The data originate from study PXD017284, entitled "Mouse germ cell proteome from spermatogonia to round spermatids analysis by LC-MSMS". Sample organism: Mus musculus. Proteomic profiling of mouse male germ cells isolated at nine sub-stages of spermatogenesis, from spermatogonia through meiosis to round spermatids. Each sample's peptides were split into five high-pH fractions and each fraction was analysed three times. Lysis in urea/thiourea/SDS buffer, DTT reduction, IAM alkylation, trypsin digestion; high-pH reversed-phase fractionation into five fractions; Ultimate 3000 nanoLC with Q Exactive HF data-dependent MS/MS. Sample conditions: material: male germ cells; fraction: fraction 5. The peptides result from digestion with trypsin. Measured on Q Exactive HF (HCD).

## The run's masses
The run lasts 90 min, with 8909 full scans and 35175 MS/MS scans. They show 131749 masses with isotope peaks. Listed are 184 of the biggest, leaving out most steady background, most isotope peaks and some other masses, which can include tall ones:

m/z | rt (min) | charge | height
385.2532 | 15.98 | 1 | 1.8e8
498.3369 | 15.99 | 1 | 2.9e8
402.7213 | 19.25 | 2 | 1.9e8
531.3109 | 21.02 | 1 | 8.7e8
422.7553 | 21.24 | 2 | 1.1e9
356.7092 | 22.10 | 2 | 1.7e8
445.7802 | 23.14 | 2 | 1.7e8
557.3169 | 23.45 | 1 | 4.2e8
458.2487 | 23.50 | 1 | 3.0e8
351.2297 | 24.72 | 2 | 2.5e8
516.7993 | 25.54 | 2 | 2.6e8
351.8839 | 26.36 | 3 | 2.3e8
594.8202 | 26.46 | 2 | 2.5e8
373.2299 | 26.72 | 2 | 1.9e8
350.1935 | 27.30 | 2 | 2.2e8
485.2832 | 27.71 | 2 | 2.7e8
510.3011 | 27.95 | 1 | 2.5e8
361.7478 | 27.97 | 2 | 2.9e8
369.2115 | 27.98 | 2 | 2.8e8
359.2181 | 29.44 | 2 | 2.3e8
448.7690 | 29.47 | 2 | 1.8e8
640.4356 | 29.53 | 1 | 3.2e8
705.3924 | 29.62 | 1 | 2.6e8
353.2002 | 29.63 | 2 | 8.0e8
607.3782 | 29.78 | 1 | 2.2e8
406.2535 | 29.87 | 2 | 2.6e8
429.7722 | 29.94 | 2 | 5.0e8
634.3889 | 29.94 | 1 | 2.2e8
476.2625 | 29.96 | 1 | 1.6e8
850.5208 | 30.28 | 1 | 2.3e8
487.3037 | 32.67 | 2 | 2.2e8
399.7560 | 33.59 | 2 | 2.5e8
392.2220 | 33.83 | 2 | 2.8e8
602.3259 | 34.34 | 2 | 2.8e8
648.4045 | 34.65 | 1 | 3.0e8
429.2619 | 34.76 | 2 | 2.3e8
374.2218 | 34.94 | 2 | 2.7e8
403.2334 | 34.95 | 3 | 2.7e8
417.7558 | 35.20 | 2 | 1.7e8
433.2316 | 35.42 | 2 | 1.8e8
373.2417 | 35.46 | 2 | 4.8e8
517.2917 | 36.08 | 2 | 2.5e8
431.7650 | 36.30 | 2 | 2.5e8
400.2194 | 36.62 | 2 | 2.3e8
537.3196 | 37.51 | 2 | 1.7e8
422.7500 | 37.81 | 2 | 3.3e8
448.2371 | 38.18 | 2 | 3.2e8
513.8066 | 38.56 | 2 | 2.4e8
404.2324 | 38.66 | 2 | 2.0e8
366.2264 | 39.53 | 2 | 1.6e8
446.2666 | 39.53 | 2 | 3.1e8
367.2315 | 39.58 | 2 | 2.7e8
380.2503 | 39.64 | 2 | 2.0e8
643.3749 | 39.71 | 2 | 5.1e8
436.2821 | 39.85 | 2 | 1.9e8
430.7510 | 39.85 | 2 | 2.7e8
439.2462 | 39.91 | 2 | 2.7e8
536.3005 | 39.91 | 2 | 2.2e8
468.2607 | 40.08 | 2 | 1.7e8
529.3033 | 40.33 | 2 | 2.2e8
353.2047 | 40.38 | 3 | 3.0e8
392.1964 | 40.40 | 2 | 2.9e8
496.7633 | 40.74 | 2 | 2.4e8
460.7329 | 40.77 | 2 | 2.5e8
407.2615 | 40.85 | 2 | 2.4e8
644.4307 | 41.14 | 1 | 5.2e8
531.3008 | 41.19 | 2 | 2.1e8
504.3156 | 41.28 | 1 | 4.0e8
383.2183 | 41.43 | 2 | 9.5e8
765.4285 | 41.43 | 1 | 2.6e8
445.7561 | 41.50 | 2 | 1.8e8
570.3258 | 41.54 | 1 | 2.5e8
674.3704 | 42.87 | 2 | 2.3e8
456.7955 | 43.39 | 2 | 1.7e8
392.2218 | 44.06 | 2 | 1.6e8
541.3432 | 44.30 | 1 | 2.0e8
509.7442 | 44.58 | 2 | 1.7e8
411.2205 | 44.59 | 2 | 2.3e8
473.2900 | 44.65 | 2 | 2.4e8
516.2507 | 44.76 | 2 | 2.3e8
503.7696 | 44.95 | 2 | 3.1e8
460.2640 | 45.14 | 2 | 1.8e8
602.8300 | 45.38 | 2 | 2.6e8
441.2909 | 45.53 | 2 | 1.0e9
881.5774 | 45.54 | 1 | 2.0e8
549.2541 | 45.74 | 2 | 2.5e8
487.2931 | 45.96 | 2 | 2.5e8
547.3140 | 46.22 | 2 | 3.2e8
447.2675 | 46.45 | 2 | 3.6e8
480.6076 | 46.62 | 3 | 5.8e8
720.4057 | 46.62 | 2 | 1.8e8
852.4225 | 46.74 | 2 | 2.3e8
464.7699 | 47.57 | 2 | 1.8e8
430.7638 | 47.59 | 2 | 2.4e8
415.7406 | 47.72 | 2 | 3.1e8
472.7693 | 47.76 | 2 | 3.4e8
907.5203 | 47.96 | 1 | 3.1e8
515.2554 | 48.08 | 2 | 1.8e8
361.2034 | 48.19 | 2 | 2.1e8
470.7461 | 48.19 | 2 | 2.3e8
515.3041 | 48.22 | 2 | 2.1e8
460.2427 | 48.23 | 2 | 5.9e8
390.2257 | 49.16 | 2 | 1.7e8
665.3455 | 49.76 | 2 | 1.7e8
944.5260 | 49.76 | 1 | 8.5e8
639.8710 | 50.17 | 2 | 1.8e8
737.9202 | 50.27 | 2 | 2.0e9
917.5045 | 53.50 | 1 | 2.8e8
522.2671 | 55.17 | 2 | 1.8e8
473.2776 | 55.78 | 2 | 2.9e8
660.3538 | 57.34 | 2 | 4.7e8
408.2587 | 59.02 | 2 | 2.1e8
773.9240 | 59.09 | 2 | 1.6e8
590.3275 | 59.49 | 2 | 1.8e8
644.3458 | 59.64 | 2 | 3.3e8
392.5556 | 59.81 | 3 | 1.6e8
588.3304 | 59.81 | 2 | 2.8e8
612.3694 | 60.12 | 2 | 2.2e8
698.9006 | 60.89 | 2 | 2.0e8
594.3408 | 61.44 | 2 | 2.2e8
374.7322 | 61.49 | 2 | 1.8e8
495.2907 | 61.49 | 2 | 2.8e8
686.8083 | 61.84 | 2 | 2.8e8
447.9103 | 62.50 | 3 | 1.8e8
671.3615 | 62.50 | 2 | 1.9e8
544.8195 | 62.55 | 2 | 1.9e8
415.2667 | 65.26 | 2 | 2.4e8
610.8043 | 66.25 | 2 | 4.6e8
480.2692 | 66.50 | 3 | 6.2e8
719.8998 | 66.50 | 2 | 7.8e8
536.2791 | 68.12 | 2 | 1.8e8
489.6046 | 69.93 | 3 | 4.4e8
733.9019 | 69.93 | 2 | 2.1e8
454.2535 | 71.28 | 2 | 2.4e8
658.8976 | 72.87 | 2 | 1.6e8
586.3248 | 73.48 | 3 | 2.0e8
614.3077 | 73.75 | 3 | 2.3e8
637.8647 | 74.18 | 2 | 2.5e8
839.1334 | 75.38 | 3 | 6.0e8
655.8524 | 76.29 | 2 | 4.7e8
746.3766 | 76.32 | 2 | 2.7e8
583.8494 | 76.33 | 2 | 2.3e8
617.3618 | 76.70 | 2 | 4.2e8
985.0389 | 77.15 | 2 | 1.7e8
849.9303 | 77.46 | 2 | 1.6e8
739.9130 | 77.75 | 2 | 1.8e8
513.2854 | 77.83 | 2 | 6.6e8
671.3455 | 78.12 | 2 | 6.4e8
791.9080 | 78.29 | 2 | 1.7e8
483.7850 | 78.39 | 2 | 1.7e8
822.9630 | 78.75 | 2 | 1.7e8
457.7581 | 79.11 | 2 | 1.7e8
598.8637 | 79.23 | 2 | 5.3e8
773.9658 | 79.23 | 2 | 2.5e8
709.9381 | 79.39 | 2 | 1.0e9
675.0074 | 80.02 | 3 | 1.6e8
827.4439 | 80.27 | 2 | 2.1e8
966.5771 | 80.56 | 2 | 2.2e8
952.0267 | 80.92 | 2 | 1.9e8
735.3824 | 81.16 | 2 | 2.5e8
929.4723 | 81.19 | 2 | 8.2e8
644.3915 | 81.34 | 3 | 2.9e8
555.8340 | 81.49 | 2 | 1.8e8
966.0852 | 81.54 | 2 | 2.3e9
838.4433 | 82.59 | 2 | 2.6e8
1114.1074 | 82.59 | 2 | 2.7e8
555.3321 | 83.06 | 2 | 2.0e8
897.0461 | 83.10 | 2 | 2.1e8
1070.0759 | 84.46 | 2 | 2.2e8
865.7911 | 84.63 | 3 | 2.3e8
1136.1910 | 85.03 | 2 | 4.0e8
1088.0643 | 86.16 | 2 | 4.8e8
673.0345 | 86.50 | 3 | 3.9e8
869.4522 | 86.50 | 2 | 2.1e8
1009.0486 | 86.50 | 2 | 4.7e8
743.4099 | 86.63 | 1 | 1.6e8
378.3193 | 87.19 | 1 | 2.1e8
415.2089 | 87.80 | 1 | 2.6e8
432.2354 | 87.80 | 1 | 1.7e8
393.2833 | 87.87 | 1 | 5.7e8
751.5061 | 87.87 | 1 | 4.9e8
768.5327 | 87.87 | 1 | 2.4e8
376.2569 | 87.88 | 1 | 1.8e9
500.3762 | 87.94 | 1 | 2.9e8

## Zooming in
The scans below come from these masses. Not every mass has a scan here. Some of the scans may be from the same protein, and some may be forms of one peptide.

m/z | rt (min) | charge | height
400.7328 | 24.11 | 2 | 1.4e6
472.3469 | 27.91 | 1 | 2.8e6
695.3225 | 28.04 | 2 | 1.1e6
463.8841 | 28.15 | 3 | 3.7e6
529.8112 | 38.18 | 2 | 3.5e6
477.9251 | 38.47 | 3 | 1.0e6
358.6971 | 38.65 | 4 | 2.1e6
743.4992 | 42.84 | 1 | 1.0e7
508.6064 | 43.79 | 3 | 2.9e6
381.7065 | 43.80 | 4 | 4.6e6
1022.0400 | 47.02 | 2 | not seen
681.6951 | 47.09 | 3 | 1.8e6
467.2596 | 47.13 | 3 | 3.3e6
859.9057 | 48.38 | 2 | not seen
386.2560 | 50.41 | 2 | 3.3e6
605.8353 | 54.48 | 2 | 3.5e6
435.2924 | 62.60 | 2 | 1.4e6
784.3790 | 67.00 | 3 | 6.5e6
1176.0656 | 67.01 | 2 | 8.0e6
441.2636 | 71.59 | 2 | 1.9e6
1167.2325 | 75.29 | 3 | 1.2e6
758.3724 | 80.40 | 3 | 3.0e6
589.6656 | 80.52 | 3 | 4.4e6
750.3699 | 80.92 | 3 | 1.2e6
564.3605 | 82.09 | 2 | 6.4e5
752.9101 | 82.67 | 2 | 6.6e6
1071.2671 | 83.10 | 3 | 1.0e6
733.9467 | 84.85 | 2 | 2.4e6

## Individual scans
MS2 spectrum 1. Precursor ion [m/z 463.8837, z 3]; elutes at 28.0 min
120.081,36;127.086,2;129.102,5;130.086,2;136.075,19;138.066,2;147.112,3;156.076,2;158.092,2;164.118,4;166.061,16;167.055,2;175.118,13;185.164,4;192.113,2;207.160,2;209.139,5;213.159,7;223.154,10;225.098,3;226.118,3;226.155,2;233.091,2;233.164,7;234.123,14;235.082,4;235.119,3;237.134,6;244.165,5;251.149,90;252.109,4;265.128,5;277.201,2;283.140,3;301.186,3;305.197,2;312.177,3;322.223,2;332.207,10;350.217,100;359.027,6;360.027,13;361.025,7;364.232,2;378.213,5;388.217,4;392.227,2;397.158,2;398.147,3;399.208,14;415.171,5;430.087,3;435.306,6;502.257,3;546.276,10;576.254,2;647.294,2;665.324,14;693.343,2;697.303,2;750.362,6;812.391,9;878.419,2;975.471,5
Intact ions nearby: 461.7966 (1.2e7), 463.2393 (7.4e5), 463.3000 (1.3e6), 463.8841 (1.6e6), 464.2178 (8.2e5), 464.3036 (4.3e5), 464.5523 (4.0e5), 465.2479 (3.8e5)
Possible identities:
#1 YNHPQGFFSHR: near certain, 99%
Identified fragments:
120.08	immonium F
136.08	immonium Y
158.09	y1-NH3
175.12	y1
265.13	y4-NH3²⁺
283.14	int(PQG)
312.18	y2
397.16	b3-H2O
398.15	b3-NH3
399.21	y3
415.17	b3
546.28	y4
693.34	y5
697.30	b6
750.36	y6
878.42	y7
975.47	y8

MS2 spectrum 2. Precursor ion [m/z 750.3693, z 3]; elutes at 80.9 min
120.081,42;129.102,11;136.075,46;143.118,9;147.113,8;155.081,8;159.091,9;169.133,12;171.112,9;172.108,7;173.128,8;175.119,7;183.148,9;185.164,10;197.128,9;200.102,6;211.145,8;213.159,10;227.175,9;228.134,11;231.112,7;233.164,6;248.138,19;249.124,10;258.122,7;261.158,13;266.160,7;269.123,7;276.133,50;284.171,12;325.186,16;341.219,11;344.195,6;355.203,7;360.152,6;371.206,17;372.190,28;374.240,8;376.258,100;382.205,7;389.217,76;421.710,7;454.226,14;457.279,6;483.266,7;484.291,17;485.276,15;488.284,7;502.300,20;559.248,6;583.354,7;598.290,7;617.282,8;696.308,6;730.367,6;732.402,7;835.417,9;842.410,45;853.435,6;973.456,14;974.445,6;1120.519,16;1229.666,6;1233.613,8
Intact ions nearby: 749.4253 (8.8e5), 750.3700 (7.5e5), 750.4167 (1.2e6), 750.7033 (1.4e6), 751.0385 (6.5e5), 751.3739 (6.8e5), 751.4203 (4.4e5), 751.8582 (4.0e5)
Possible identities:
#1 QASLPVQEYLFMPFDQAHK: near certain, 99%
Identified fragments:
120.08	immonium F
129.10	y1-H2O
136.08	immonium Y
147.11	y1
172.11	a2
200.10	b2
266.16	y2-H2O
269.12	b3-H2O
284.17	y2
325.19	int(PVQ)
355.20	y3
360.15	int(PFD)
382.21	b4-H2O
421.71	y7²⁺
454.23	int(PVQE)
483.27	y4
559.25	int(PFDQA)
598.29	y5
696.31	int(PFDQAH)
835.42	b8-H2O
842.41	y7
853.44	b8
973.46	y8
1120.52	y9
1233.61	y10

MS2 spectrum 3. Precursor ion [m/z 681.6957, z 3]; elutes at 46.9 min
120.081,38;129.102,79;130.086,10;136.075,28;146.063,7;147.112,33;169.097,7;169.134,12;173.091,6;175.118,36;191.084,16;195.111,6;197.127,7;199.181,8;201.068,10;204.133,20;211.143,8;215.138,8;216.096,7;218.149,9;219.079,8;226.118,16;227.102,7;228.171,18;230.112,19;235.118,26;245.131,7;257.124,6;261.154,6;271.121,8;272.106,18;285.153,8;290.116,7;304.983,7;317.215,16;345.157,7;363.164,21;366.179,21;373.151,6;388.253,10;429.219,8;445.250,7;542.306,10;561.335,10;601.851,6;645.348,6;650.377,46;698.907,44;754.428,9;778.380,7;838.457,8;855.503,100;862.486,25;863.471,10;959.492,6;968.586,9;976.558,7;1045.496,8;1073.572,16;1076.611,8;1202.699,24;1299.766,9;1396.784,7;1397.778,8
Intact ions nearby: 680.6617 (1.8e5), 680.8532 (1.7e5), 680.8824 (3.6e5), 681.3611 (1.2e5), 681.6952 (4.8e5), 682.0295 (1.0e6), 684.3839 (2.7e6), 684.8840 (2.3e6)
Possible identities:
#1 MSATQQPPPHIPVQVVGTR: very likely, 90%
Identified fragments:
175.12	y1
191.08	a2
201.07	b2-H2O
219.08	b2
272.11	b3-H2O
290.12	b3
373.15	b4-H2O
542.31	int(PPPHI)
601.85	y11²⁺
650.38	y12²⁺
698.91	y13²⁺
754.43	y14-NH3²⁺
855.50	y8
968.59	y9
1202.70	y11
1299.77	y12
1396.78	y13
1397.78	y13 13C

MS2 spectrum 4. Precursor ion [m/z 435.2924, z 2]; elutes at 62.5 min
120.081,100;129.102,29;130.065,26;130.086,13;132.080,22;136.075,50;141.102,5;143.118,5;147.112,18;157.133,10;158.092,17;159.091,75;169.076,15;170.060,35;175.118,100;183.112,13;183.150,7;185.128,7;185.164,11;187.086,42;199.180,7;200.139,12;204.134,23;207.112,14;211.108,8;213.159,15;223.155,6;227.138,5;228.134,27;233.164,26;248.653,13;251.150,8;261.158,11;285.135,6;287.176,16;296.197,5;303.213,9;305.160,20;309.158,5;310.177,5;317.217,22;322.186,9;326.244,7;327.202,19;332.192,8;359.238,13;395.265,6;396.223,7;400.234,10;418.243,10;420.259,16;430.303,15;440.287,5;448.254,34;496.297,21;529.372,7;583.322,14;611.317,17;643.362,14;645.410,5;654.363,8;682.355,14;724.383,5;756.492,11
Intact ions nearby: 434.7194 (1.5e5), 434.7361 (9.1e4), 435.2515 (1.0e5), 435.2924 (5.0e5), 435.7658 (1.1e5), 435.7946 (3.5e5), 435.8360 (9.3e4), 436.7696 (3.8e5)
Possible identities:
#1 INLVILGK: very likely, 90%
Identified fragments:
129.10	y1-H2O
130.09	y1-NH3
147.11	y1
200.14	a2
204.13	y2
211.11	b2-NH3
228.13	b2
317.22	y3
430.30	y4
440.29	b4
529.37	y5
756.49	y7

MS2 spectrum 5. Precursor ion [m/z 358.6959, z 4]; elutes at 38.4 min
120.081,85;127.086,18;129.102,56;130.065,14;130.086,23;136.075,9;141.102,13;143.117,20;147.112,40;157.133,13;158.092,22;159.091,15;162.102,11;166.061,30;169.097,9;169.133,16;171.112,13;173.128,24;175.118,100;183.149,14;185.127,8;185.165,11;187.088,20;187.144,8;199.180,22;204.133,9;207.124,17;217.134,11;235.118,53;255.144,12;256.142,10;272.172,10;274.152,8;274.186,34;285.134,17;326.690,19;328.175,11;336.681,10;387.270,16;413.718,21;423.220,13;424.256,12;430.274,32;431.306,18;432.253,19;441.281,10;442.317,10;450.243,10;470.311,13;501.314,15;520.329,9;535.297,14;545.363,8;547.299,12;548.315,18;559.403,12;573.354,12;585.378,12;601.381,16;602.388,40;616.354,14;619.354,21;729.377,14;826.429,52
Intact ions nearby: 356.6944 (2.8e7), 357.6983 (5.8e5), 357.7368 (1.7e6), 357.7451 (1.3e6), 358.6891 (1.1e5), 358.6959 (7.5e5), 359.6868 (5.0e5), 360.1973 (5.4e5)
Possible identities:
#1 GSLLPHPGHNFVR isolated at M+1: near certain, 99%
Identified fragments:
120.08	immonium F
158.09	y1-NH3
175.12	y1
274.19	y2
336.68	y5²⁺
413.72	y7²⁺
535.30	y4
729.38	y6
826.43	y7

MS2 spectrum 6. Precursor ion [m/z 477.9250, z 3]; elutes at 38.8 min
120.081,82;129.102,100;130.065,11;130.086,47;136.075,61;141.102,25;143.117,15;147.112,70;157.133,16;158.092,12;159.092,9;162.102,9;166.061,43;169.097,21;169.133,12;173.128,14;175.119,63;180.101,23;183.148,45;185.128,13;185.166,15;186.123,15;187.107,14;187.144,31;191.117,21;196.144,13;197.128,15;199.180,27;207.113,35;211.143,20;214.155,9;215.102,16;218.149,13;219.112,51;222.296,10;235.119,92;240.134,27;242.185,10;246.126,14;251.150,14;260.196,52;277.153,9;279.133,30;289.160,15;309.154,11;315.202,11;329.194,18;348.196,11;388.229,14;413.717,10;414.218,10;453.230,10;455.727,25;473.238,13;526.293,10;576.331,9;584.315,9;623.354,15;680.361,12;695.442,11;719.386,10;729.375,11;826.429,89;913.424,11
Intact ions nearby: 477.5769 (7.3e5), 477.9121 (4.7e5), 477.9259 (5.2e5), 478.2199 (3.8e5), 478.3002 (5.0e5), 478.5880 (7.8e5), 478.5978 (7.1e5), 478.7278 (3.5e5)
Possible identities:
#1 GSLLPHPGHNFVR isolated at M+1: toss-up, 40%
Identified fragments:
120.08	immonium F
158.09	y1-NH3
175.12	y1
240.13	b3-H2O
413.72	y7²⁺
414.22	y7²⁺ 13C
729.38	y6
826.43	y7

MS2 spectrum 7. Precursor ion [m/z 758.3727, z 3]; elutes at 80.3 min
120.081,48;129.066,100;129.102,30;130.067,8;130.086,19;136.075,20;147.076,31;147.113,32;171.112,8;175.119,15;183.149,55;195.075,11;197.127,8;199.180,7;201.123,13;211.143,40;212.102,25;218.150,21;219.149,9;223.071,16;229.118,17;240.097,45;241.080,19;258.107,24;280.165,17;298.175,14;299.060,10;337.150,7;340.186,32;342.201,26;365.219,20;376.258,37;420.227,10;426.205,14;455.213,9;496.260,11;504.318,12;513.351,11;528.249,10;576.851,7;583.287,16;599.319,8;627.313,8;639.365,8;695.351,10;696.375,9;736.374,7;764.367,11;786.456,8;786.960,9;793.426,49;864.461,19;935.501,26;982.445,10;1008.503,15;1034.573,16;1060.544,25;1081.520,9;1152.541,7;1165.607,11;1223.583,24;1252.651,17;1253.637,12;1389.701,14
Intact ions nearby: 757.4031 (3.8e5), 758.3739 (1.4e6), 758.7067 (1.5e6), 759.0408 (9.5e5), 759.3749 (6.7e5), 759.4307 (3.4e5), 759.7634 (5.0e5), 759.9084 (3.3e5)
Possible identities:
#1 EQPLEMGVHSMVAAPLSMFAK: near certain, 99%
Identified fragments:
120.08	immonium F
129.10	y1-H2O
130.09	y1-NH3
147.11	y1
201.12	y2-NH3
218.15	y2
240.10	b2-H2O
241.08	b2-NH3
258.11	b2
280.17	int(PLS-H2O)
298.18	int(PLS)
337.15	b3-H2O
340.19	int(PLE)
365.22	y3
496.26	y4
528.25	int(PLEMG)
583.29	y5
627.31	int(PLEMGV)
695.35	y13²⁺
696.38	y6
736.37	y14-NH3²⁺
793.43	y7
864.46	y8
935.50	y9
1008.50	y19²⁺
1034.57	y10
1165.61	y11
1252.65	y12
1389.70	y13

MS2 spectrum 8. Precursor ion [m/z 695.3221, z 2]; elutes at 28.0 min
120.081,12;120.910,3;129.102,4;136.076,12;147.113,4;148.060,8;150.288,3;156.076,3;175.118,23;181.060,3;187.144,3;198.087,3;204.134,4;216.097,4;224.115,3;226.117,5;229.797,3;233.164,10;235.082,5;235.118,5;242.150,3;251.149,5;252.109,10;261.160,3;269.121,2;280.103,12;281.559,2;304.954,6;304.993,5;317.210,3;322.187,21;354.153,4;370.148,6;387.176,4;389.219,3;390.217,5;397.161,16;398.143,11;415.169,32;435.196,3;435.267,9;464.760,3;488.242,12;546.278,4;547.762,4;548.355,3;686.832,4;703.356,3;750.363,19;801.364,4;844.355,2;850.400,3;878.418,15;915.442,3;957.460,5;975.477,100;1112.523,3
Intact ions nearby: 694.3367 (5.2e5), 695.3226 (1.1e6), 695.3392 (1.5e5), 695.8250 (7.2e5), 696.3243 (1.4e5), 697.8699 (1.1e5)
Same neutral mass as scan 1, in a different charge state and at about the same time. Recurring here: that scan's b3, y1, y4, y6, y7 and y8.
Possible identities:
#1 YNHPQGFFSHR: near certain, 99%
Identified fragments:
120.08	immonium F
136.08	immonium Y
175.12	y1
224.12	int(NH-CO)
226.12	int(PQ)
235.12	int(HP)
252.11	int(NH)
387.18	a3
397.16	b3-H2O
398.14	b3-NH3
415.17	b3
488.24	y8²⁺
546.28	y4
547.76	y9-H2O²⁺
750.36	y6
878.42	y7
957.46	y8-H2O
975.48	y8
1112.52	y9

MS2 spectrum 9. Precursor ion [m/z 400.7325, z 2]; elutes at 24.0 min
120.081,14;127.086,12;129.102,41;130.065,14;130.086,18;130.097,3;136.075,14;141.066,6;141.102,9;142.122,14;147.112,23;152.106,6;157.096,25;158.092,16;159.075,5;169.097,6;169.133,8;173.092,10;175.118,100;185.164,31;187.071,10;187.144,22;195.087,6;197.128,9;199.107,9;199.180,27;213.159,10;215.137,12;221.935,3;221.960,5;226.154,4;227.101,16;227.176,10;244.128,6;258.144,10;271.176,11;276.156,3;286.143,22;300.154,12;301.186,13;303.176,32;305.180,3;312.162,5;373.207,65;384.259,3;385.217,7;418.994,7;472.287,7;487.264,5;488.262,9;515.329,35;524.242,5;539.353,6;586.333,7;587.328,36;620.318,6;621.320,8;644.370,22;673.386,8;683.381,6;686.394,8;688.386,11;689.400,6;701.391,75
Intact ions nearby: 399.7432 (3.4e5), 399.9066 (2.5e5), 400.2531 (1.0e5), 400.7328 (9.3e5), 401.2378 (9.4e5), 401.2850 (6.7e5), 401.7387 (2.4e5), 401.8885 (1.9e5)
Possible identities:
#1 VGELVGAR: near certain, 99%
Identified fragments:
129.10	a2
157.10	b2
158.09	y1-NH3
175.12	y1
258.14	a3
300.15	int(GEL)
303.18	y3
385.22	y4-NH3
515.33	y5
644.37	y6
683.38	y7-H2O
701.39	y7

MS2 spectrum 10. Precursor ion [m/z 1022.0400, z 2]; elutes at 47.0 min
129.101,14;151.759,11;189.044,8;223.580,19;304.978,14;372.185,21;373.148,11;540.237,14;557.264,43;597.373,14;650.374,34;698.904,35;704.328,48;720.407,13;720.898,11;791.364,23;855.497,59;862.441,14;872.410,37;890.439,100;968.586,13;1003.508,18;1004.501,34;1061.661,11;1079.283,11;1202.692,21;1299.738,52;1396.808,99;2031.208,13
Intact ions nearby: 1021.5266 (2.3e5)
The same neutral mass as scan 3, in a different charge state and at about the same time. Recurring here: scan 3's y8, y9, y11, y12, y12²⁺, y13 and y13²⁺.
Possible identities:
#1 MSATQQPPPHIPVQVVGTR: very likely, 90%
Identified fragments:
373.15	b4-H2O
650.37	y12²⁺
698.90	y13²⁺
855.50	y8
968.59	y9
1202.69	y11
1299.74	y12
1396.81	y13

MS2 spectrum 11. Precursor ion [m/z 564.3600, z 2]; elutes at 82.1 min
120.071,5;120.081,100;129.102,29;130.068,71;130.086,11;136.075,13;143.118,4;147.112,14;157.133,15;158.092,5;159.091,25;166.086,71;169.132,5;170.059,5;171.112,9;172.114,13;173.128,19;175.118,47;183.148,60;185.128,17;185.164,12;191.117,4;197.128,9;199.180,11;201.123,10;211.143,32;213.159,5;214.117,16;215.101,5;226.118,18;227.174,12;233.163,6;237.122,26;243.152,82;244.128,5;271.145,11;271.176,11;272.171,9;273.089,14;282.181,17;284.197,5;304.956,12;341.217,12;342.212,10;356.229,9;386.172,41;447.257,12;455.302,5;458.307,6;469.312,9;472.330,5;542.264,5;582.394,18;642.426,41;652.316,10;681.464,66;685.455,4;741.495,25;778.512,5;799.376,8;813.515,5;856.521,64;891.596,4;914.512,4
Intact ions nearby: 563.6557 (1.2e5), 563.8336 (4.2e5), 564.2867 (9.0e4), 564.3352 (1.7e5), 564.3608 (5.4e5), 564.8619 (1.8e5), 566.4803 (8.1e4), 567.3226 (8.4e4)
Possible identities:
#1 KNILLVPIAF: near certain, 99%
Identified fragments:
120.08	immonium F
166.09	y1
226.12	b2-NH3
237.12	y2
282.18	int(PIA)
341.22	int(NIL)
356.23	b3
447.26	y4
469.31	b4
582.39	b5
681.46	b6
778.51	b7
891.60	b8

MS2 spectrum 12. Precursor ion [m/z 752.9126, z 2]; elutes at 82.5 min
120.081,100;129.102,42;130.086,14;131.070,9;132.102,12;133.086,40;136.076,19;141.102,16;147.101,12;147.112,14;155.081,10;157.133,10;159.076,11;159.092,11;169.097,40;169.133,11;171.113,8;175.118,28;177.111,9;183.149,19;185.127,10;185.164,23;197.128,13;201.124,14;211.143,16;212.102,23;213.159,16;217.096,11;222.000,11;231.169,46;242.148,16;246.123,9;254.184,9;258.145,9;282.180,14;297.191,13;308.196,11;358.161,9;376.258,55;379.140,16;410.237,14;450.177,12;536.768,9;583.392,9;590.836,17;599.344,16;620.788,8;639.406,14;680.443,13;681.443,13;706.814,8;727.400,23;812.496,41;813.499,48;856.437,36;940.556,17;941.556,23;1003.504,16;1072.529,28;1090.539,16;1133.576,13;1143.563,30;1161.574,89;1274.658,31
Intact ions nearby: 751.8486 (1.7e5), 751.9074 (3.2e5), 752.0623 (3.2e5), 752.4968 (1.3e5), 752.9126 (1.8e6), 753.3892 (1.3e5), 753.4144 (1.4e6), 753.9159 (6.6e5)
Possible identities:
#1 KLDELQEFSAIVL: near certain, 99%
Identified fragments:
120.08	immonium F
132.10	y1
213.16	y2-H2O
231.17	y2
358.16	int(LDE)
536.77	b9-H2O²⁺
599.34	b5
727.40	b6
856.44	b7
1003.50	b8
1072.53	b9-H2O
1090.54	b9
1133.58	a10
1143.56	b10-H2O
1161.57	b10
1274.66	b11

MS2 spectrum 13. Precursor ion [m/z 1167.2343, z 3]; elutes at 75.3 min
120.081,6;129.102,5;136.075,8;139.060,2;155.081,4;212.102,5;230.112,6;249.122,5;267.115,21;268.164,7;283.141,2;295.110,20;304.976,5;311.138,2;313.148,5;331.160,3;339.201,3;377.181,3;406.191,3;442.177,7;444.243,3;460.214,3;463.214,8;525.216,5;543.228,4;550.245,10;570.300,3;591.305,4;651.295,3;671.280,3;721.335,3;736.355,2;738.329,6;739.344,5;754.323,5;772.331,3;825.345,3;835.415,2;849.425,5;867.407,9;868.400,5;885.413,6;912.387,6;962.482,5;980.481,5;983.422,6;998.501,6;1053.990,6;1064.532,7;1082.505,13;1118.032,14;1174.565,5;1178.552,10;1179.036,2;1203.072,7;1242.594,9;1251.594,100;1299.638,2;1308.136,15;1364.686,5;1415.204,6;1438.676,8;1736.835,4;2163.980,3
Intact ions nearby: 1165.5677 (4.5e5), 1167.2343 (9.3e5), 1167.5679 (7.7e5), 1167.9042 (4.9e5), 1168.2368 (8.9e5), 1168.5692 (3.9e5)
Possible identities:
#1 MYFTQTLLPGLAGPSGEAARPTTGVASSSTSGSGDK: near certain, 99%
Identified fragments:
120.08	immonium F
129.10	y1-H2O
136.08	immonium Y
155.08	int(PG)
212.10	int(TQ-H2O)
230.11	int(TQ)
249.12	int(FT)
267.12	a2
268.16	int(LPG)
283.14	int(YF-CO)
295.11	b2
311.14	int(YF)
313.15	int(AGPS)
331.16	int(TQT)
339.20	int(PGLA)
377.18	int(FTQ)
406.19	y4
442.18	b3
444.24	int(TQTL)
463.21	y5
525.22	b4-H2O
543.23	b4
550.25	y6
651.30	y7
671.28	b5
738.33	y8
754.32	b6-H2O
772.33	b6
825.35	y9
867.41	b7-H2O
868.40	b7-NH3
885.41	b7
912.39	y10
980.48	b8-H2O
983.42	y11
998.50	b8
1053.99	y23²⁺
1082.51	y12
1118.03	y25²⁺
1174.57	y26²⁺
1203.07	y27²⁺
1242.59	y28-H2O²⁺
1251.59	y28²⁺
1299.64	y29-NH3²⁺
1308.14	y29²⁺
1364.69	y30²⁺
1415.20	y31²⁺
1438.68	y16
1736.84	y19
2163.98	y24

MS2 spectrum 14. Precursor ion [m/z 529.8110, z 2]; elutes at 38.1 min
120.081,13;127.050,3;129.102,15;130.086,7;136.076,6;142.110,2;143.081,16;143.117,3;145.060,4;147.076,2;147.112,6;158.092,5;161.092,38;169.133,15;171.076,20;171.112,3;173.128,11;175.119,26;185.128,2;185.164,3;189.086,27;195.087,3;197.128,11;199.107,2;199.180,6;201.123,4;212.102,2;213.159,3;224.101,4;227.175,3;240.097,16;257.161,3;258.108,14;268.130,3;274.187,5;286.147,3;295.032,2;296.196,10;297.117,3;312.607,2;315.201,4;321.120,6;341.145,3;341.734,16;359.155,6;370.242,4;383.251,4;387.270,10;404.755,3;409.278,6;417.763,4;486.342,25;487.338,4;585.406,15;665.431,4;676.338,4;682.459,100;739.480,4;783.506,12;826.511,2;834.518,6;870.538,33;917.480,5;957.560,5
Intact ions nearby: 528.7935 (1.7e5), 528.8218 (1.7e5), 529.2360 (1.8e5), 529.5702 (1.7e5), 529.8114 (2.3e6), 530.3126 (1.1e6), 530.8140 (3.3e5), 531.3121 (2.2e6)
Possible identities:
#1 TSSTPVVLVR: near certain, 99%
Identified fragments:
158.09	y1-NH3
161.09	a2
169.13	int(PV-CO)
171.08	b2-H2O
171.11	int(TP-CO)
175.12	y1
185.16	int(VL-CO)
189.09	b2
197.13	int(PV)
199.11	int(TP)
213.16	int(VL)
257.16	y2-NH3
258.11	b3-H2O
274.19	y2
296.20	int(PVV)
341.73	y6²⁺
359.16	b4-H2O
370.24	y3-NH3
383.25	y7-H2O²⁺
387.27	y3
409.28	int(PVVL)
486.34	y4
585.41	y5
665.43	y6-NH3
682.46	y6
783.51	y7
870.54	y8

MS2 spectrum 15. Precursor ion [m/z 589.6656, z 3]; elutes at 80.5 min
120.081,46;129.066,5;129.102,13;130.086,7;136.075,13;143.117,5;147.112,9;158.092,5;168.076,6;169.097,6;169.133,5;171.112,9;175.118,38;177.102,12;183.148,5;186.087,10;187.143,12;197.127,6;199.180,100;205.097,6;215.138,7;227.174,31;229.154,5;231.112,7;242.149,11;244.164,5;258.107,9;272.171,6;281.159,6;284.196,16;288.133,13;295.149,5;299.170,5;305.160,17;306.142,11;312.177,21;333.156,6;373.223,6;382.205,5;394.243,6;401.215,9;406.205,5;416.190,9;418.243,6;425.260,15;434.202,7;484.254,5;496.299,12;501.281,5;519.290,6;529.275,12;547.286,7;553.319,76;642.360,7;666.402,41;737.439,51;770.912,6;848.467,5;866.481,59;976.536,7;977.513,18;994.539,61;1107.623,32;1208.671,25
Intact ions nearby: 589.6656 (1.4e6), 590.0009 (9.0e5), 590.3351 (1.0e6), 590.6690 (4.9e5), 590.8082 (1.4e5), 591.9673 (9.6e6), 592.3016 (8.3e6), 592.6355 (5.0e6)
Possible identities:
#1 ILGAGFTLQEALGALHR: near certain, 99%
Identified fragments:
120.08	immonium F
129.07	int(GA)
143.12	int(LG-CO)
158.09	y1-NH3
171.11	int(LG)
175.12	y1
177.10	int(GF-CO)
186.09	int(GAG)
187.14	int(TL-CO)
197.13	int(TL-H2O)
199.18	a2
205.10	int(GF)
215.14	int(TL)
227.17	b2
242.15	int(LQ)
258.11	int(QE)
284.20	b3
288.13	int(GFT-H2O)
295.15	y2-NH3
299.17	int(LGAG)
306.14	int(GFT)
312.18	y2
333.16	int(GAGF)
394.24	b5-H2O
425.26	y3
496.30	y4
553.32	y5
642.36	b7-H2O
666.40	y6
737.44	y7
770.91	y15²⁺
848.47	y8-H2O
866.48	y8
976.54	y9-H2O
977.51	y9-NH3
994.54	y9
1107.62	y10
1208.67	y11

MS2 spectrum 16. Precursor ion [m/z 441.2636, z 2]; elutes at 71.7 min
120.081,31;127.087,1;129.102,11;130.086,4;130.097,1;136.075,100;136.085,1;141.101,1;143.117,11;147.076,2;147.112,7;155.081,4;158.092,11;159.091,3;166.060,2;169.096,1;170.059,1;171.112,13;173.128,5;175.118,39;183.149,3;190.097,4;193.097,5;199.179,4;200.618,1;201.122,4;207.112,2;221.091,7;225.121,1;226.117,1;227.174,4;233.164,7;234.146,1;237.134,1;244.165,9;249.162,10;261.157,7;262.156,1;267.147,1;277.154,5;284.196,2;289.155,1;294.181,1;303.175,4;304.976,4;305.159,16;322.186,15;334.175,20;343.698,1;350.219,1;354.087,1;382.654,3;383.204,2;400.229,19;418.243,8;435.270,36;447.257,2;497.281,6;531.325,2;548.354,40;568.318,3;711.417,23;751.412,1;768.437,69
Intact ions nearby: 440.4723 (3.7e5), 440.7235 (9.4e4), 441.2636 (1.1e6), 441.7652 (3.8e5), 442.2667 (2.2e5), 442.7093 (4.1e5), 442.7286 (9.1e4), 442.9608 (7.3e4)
Possible identities:
#1 LGYLLFR: near certain, 99%
Identified fragments:
120.08	immonium F
136.08	immonium Y
143.12	a2
158.09	y1-NH3
171.11	b2
175.12	y1
193.10	int(GY-CO)
199.18	int(LL-CO)
221.09	int(GY)
227.17	int(LL)
233.16	int(LF-CO)
261.16	int(LF)
277.15	int(YL)
305.16	y2-NH3
322.19	y2
334.18	b3
418.24	y3-NH3
435.27	y3
447.26	b4
531.33	y4-NH3
548.35	y4
711.42	y5
751.41	y6-NH3
768.44	y6

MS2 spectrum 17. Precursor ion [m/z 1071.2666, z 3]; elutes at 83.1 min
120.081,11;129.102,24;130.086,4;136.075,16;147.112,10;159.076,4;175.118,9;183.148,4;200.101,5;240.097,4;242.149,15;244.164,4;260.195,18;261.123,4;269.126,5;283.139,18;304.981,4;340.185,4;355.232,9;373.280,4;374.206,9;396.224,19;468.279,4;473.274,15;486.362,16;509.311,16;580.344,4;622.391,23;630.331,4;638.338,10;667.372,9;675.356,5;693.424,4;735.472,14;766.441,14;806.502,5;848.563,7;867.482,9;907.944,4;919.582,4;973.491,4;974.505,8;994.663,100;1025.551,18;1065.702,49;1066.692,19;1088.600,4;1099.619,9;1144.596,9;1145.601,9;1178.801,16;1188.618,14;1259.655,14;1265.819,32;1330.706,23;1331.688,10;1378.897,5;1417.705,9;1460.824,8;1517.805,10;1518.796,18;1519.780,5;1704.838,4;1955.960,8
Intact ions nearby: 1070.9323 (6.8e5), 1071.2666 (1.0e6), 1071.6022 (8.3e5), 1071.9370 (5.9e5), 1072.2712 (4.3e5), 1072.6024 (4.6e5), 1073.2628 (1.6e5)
Possible identities:
#1 KPEIAQVTSAYAASGTEQLSLAPGQLILILK isolated at M+1: near certain, 99%
Identified fragments:
129.10	y1-H2O
130.09	y1-NH3
136.08	immonium Y
147.11	y1
159.08	int(SA)
200.10	int(AQ)
242.15	int(QL)
260.20	y2
283.14	int(PGQ)
340.19	int(PEI)
355.23	int(QLI)
373.28	y3
396.22	int(PGQL)
468.28	b4
486.36	y4
622.39	int(PGQLIL)
630.33	b12²⁺
667.37	b6
766.44	b7
867.48	b8
907.94	b18-H2O²⁺
973.49	b19²⁺
994.66	y9
1025.55	b10
1065.70	y10
1188.62	b11
1259.66	b12
1265.82	y12
1330.71	b13
1378.90	y13
1417.71	b14
1704.84	b17

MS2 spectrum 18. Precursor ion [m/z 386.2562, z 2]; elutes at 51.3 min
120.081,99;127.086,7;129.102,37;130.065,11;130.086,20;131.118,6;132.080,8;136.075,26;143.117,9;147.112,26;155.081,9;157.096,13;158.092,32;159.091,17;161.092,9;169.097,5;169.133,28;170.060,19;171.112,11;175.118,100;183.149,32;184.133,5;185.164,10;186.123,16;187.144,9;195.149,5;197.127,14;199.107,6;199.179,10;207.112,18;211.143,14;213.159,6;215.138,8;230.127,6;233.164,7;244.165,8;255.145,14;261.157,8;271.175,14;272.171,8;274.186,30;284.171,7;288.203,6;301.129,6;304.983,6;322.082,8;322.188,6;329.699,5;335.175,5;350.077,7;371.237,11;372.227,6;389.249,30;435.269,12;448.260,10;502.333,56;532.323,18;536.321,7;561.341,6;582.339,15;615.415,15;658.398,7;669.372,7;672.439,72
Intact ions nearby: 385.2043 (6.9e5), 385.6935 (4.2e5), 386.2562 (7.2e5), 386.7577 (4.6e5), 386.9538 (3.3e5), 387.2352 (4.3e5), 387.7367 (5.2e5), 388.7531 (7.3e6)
Possible identities:
#1 VGILTLR: near certain, 99%
Identified fragments:
129.10	a2
157.10	b2
158.09	y1-NH3
175.12	y1
271.18	y2-NH3
288.20	y2
371.24	y3-H2O
389.25	y3
502.33	y4
615.42	y5
672.44	y6

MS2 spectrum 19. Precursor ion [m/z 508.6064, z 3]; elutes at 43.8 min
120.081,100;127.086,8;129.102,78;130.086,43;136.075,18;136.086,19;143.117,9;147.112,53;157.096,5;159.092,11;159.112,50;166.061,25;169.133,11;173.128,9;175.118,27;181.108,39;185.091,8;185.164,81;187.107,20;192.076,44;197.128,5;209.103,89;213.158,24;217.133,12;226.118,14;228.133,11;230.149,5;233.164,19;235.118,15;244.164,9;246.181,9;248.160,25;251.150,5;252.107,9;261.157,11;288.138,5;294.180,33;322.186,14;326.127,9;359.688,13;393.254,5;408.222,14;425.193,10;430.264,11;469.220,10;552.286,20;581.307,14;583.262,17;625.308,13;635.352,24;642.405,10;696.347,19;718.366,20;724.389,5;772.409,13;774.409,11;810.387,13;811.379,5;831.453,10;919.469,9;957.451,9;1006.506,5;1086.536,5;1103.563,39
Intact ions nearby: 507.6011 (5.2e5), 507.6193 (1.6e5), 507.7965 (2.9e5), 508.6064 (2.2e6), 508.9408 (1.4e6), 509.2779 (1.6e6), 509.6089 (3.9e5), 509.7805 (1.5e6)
Possible identities:
#1 VIAHPSFHNINFK: near certain, 99%
Identified fragments:
120.08	immonium F
129.10	y1-H2O
130.09	y1-NH3
147.11	y1
185.16	a2
213.16	b2
261.16	y4²⁺
294.18	y2
322.19	int(IAH)
408.22	y3
469.22	int(HPSF)
552.29	y9²⁺
583.26	int(PSFHN)
635.35	y5
696.35	int(PSFHNI)
772.41	y6
919.47	y7
1006.51	y8
1086.54	y9-NH3
1103.56	y9

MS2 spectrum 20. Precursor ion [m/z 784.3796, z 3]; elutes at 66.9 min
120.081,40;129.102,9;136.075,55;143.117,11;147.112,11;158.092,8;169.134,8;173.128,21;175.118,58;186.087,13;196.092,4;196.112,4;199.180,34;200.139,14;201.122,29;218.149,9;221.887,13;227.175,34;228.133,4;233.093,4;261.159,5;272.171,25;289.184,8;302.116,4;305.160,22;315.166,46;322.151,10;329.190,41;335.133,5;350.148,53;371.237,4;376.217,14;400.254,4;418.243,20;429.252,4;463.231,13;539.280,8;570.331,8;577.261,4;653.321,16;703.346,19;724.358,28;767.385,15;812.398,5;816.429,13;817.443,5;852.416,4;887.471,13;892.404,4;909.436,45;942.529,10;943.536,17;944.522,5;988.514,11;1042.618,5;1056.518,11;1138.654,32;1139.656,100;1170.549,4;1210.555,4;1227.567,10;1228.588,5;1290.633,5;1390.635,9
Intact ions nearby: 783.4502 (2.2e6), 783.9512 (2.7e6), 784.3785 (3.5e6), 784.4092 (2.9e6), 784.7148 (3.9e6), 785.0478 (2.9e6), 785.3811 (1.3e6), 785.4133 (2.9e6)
Possible identities:
#1 ILMTSSASGIYGNFGQANYSAAK: near certain, 99%
Identified fragments:
120.08	immonium F
129.10	y1-H2O
136.08	immonium Y
147.11	y1
199.18	a2
200.14	y2-H2O
201.12	y2-NH3
218.15	y2
227.18	b2
289.18	y3
335.13	int(YGN)
376.22	y4
539.28	y5
577.26	y11-NH3²⁺
653.32	y6
724.36	y7
852.42	y8
892.40	y9-NH3
909.44	y9
1170.55	y11
1227.57	y12
1390.64	y13

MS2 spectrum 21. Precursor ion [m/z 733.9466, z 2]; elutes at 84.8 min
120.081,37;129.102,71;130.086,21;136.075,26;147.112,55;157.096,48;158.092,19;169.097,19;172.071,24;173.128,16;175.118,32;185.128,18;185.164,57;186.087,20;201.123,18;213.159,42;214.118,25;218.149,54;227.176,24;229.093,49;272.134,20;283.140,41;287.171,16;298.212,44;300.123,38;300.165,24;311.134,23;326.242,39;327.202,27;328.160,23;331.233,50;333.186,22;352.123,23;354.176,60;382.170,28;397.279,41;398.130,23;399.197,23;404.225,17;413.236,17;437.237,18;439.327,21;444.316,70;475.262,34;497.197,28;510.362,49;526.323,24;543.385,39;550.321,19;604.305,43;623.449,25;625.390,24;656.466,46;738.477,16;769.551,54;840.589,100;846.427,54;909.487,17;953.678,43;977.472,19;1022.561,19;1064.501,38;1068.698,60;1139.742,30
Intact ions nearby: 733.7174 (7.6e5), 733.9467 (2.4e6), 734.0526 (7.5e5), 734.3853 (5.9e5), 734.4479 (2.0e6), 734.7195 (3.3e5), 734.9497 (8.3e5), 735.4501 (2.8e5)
Possible identities:
#1 VGGNADLALLVLLAK: near certain, 99%
Identified fragments:
129.10	a2
130.09	y1-NH3
147.11	y1
157.10	b2
158.09	int(NA-CO)
172.07	int(GN)
185.13	int(LA)
185.16	int(LV-CO)
186.09	int(NA)
201.12	y2-NH3
213.16	int(LV)
214.12	b3
218.15	y2
227.18	int(LL)
229.09	int(GGN)
298.21	int(LAL)
300.17	a4
311.13	b4-NH3
326.24	int(LLV)
328.16	b4
331.23	y3
382.17	b5-NH3
397.28	int(ALLV)
399.20	b5
413.24	int(DLAL)
439.33	int(LLVL)
444.32	y4
497.20	b6-NH3
543.39	y5
656.47	y6
769.55	y7
840.59	y8
953.68	y9
1068.70	y10
1139.74	y11

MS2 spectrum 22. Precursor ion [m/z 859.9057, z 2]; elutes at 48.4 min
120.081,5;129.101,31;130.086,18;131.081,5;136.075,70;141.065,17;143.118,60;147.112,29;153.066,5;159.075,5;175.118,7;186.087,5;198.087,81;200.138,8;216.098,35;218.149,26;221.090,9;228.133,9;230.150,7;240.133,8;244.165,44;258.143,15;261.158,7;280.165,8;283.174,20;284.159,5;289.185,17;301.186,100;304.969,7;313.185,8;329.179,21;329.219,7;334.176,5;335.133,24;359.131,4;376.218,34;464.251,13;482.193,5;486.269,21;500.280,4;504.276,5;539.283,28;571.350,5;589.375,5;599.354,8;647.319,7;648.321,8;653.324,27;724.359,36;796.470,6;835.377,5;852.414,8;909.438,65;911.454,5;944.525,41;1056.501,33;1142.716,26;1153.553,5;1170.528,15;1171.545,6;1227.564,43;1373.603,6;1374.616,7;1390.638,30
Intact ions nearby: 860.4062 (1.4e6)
Compared with scan 20, this peptide measures about 632.32 Da lighter. Recurring here: that scan's y5, y6, y7, y8, y9, y11, y12 and y13.
Possible identities:
#1 ASGIYGNFGQANYSAAK: near certain, 99%
Identified fragments:
120.08	immonium F
129.10	y1-H2O
130.09	y1-NH3
131.08	a2
136.08	immonium Y
141.07	b2-H2O
147.11	y1
159.08	b2
186.09	int(GQ)
198.09	b3-H2O
200.14	y2-H2O
216.10	b3
218.15	y2
221.09	int(YG)
240.13	int(SGI-H2O)
258.14	int(SGI)
289.19	y3
301.19	a4
329.18	b4
334.18	int(GIY)
335.13	int(YGN)
376.22	y4
539.28	y5
653.32	y6
724.36	y7
835.38	y8-NH3
852.41	y8
909.44	y9
1056.50	y10
1170.53	y11
1227.56	y12
1373.60	y13-NH3
1374.62	y13-NH3 13C
1390.64	y13

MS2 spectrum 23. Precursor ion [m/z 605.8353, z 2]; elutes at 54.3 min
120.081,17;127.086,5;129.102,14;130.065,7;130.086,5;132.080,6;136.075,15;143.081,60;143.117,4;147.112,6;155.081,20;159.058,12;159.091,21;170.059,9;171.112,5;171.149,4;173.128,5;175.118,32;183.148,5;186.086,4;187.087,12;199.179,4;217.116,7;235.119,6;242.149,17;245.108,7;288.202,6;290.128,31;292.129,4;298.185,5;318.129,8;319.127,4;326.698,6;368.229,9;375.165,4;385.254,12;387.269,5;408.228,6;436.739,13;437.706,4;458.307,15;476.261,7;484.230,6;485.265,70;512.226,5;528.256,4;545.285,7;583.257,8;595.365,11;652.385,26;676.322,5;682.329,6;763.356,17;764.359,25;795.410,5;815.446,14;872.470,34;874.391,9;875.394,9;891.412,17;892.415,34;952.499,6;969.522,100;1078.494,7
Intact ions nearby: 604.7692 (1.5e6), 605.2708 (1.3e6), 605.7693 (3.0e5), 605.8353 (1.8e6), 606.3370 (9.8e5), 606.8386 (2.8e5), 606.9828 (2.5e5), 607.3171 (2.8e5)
Possible identities: no reliable match
Several fragments fit a peptide of similar m/z: MWQSMC[Carbamidomethyl]PLR (2+, m/z 604.77): y1 175.12, y2 288.20, b2 318.13, y3 385.25, y4 545.29, y5 676.32, y6 763.36, y7 891.41

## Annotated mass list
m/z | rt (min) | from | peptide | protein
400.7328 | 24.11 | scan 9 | VGELVGAR | Nop58
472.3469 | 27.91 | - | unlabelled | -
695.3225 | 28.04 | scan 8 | YNHPQGFFSHR | Thoc5
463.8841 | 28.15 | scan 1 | YNHPQGFFSHR | Thoc5
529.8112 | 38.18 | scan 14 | TSSTPVVLVR | Tmem11
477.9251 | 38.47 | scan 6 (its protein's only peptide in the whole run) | GSLLPHPGHNFVR isolated at M+1 (only a guess) | Yipf2, if the peptide is right (rests on one peptide)
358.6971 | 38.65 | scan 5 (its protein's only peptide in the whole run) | GSLLPHPGHNFVR isolated at M+1 | Yipf2 (rests on one peptide)
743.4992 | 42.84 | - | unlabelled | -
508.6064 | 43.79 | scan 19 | VIAHPSFHNINFK | Supt6h
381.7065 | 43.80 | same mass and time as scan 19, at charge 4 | VIAHPSFHNINFK | Supt6h
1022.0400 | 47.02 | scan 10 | MSATQQPPPHIPVQVVGTR | Phc1
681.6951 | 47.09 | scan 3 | MSATQQPPPHIPVQVVGTR | Phc1
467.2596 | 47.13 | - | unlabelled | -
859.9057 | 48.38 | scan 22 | ASGIYGNFGQANYSAAK | Hsd17b4
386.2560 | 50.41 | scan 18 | VGILTLR | Thoc5
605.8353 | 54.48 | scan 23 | unlabelled | -
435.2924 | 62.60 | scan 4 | INLVILGK | Arhgap35
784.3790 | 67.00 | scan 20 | ILMTSSASGIYGNFGQANYSAAK | Hsd17b4
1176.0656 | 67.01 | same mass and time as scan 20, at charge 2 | ILMTSSASGIYGNFGQANYSAAK | Hsd17b4
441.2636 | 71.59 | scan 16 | LGYLLFR | Grk2
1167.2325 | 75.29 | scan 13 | MYFTQTLLPGLAGPSGEAARPTTGVASSSTSGSGDK | Mlh1
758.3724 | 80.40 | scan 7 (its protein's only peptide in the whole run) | EQPLEMGVHSMVAAPLSMFAK | Taf2 (rests on one peptide)
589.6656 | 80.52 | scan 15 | ILGAGFTLQEALGALHR | Ddi2
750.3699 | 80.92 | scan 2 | QASLPVQEYLFMPFDQAHK | Thoc5
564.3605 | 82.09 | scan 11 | KNILLVPIAF | Fech
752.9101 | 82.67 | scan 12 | KLDELQEFSAIVL | Hmbs
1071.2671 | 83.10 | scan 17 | KPEIAQVTSAYAASGTEQLSLAPGQLILILK isolated at M+1 | Itsn2
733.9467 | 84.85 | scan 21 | VGGNADLALLVLLAK | Ddi2

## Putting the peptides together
- Scans 1, 2, 8 and 18: 3 peptides of THO complex subunit 5 homolog (Thoc5, Q8BKT7). These scans cover residues 238-256, 425-431 and 673-683 of its 683 residues.
- Scans 15 and 21: 2 peptides of DNA-damage inducible protein 2 (Ddi2, A0ABA7IXF2). These scans cover residues 970-1001 of its 1007 residues.
- Scans 20 and 22: 2 peptides of Peroxisomal multifunctional enzyme type 2 (Hsd17b4, P51660). These scans cover residues 146-168 of its 735 residues.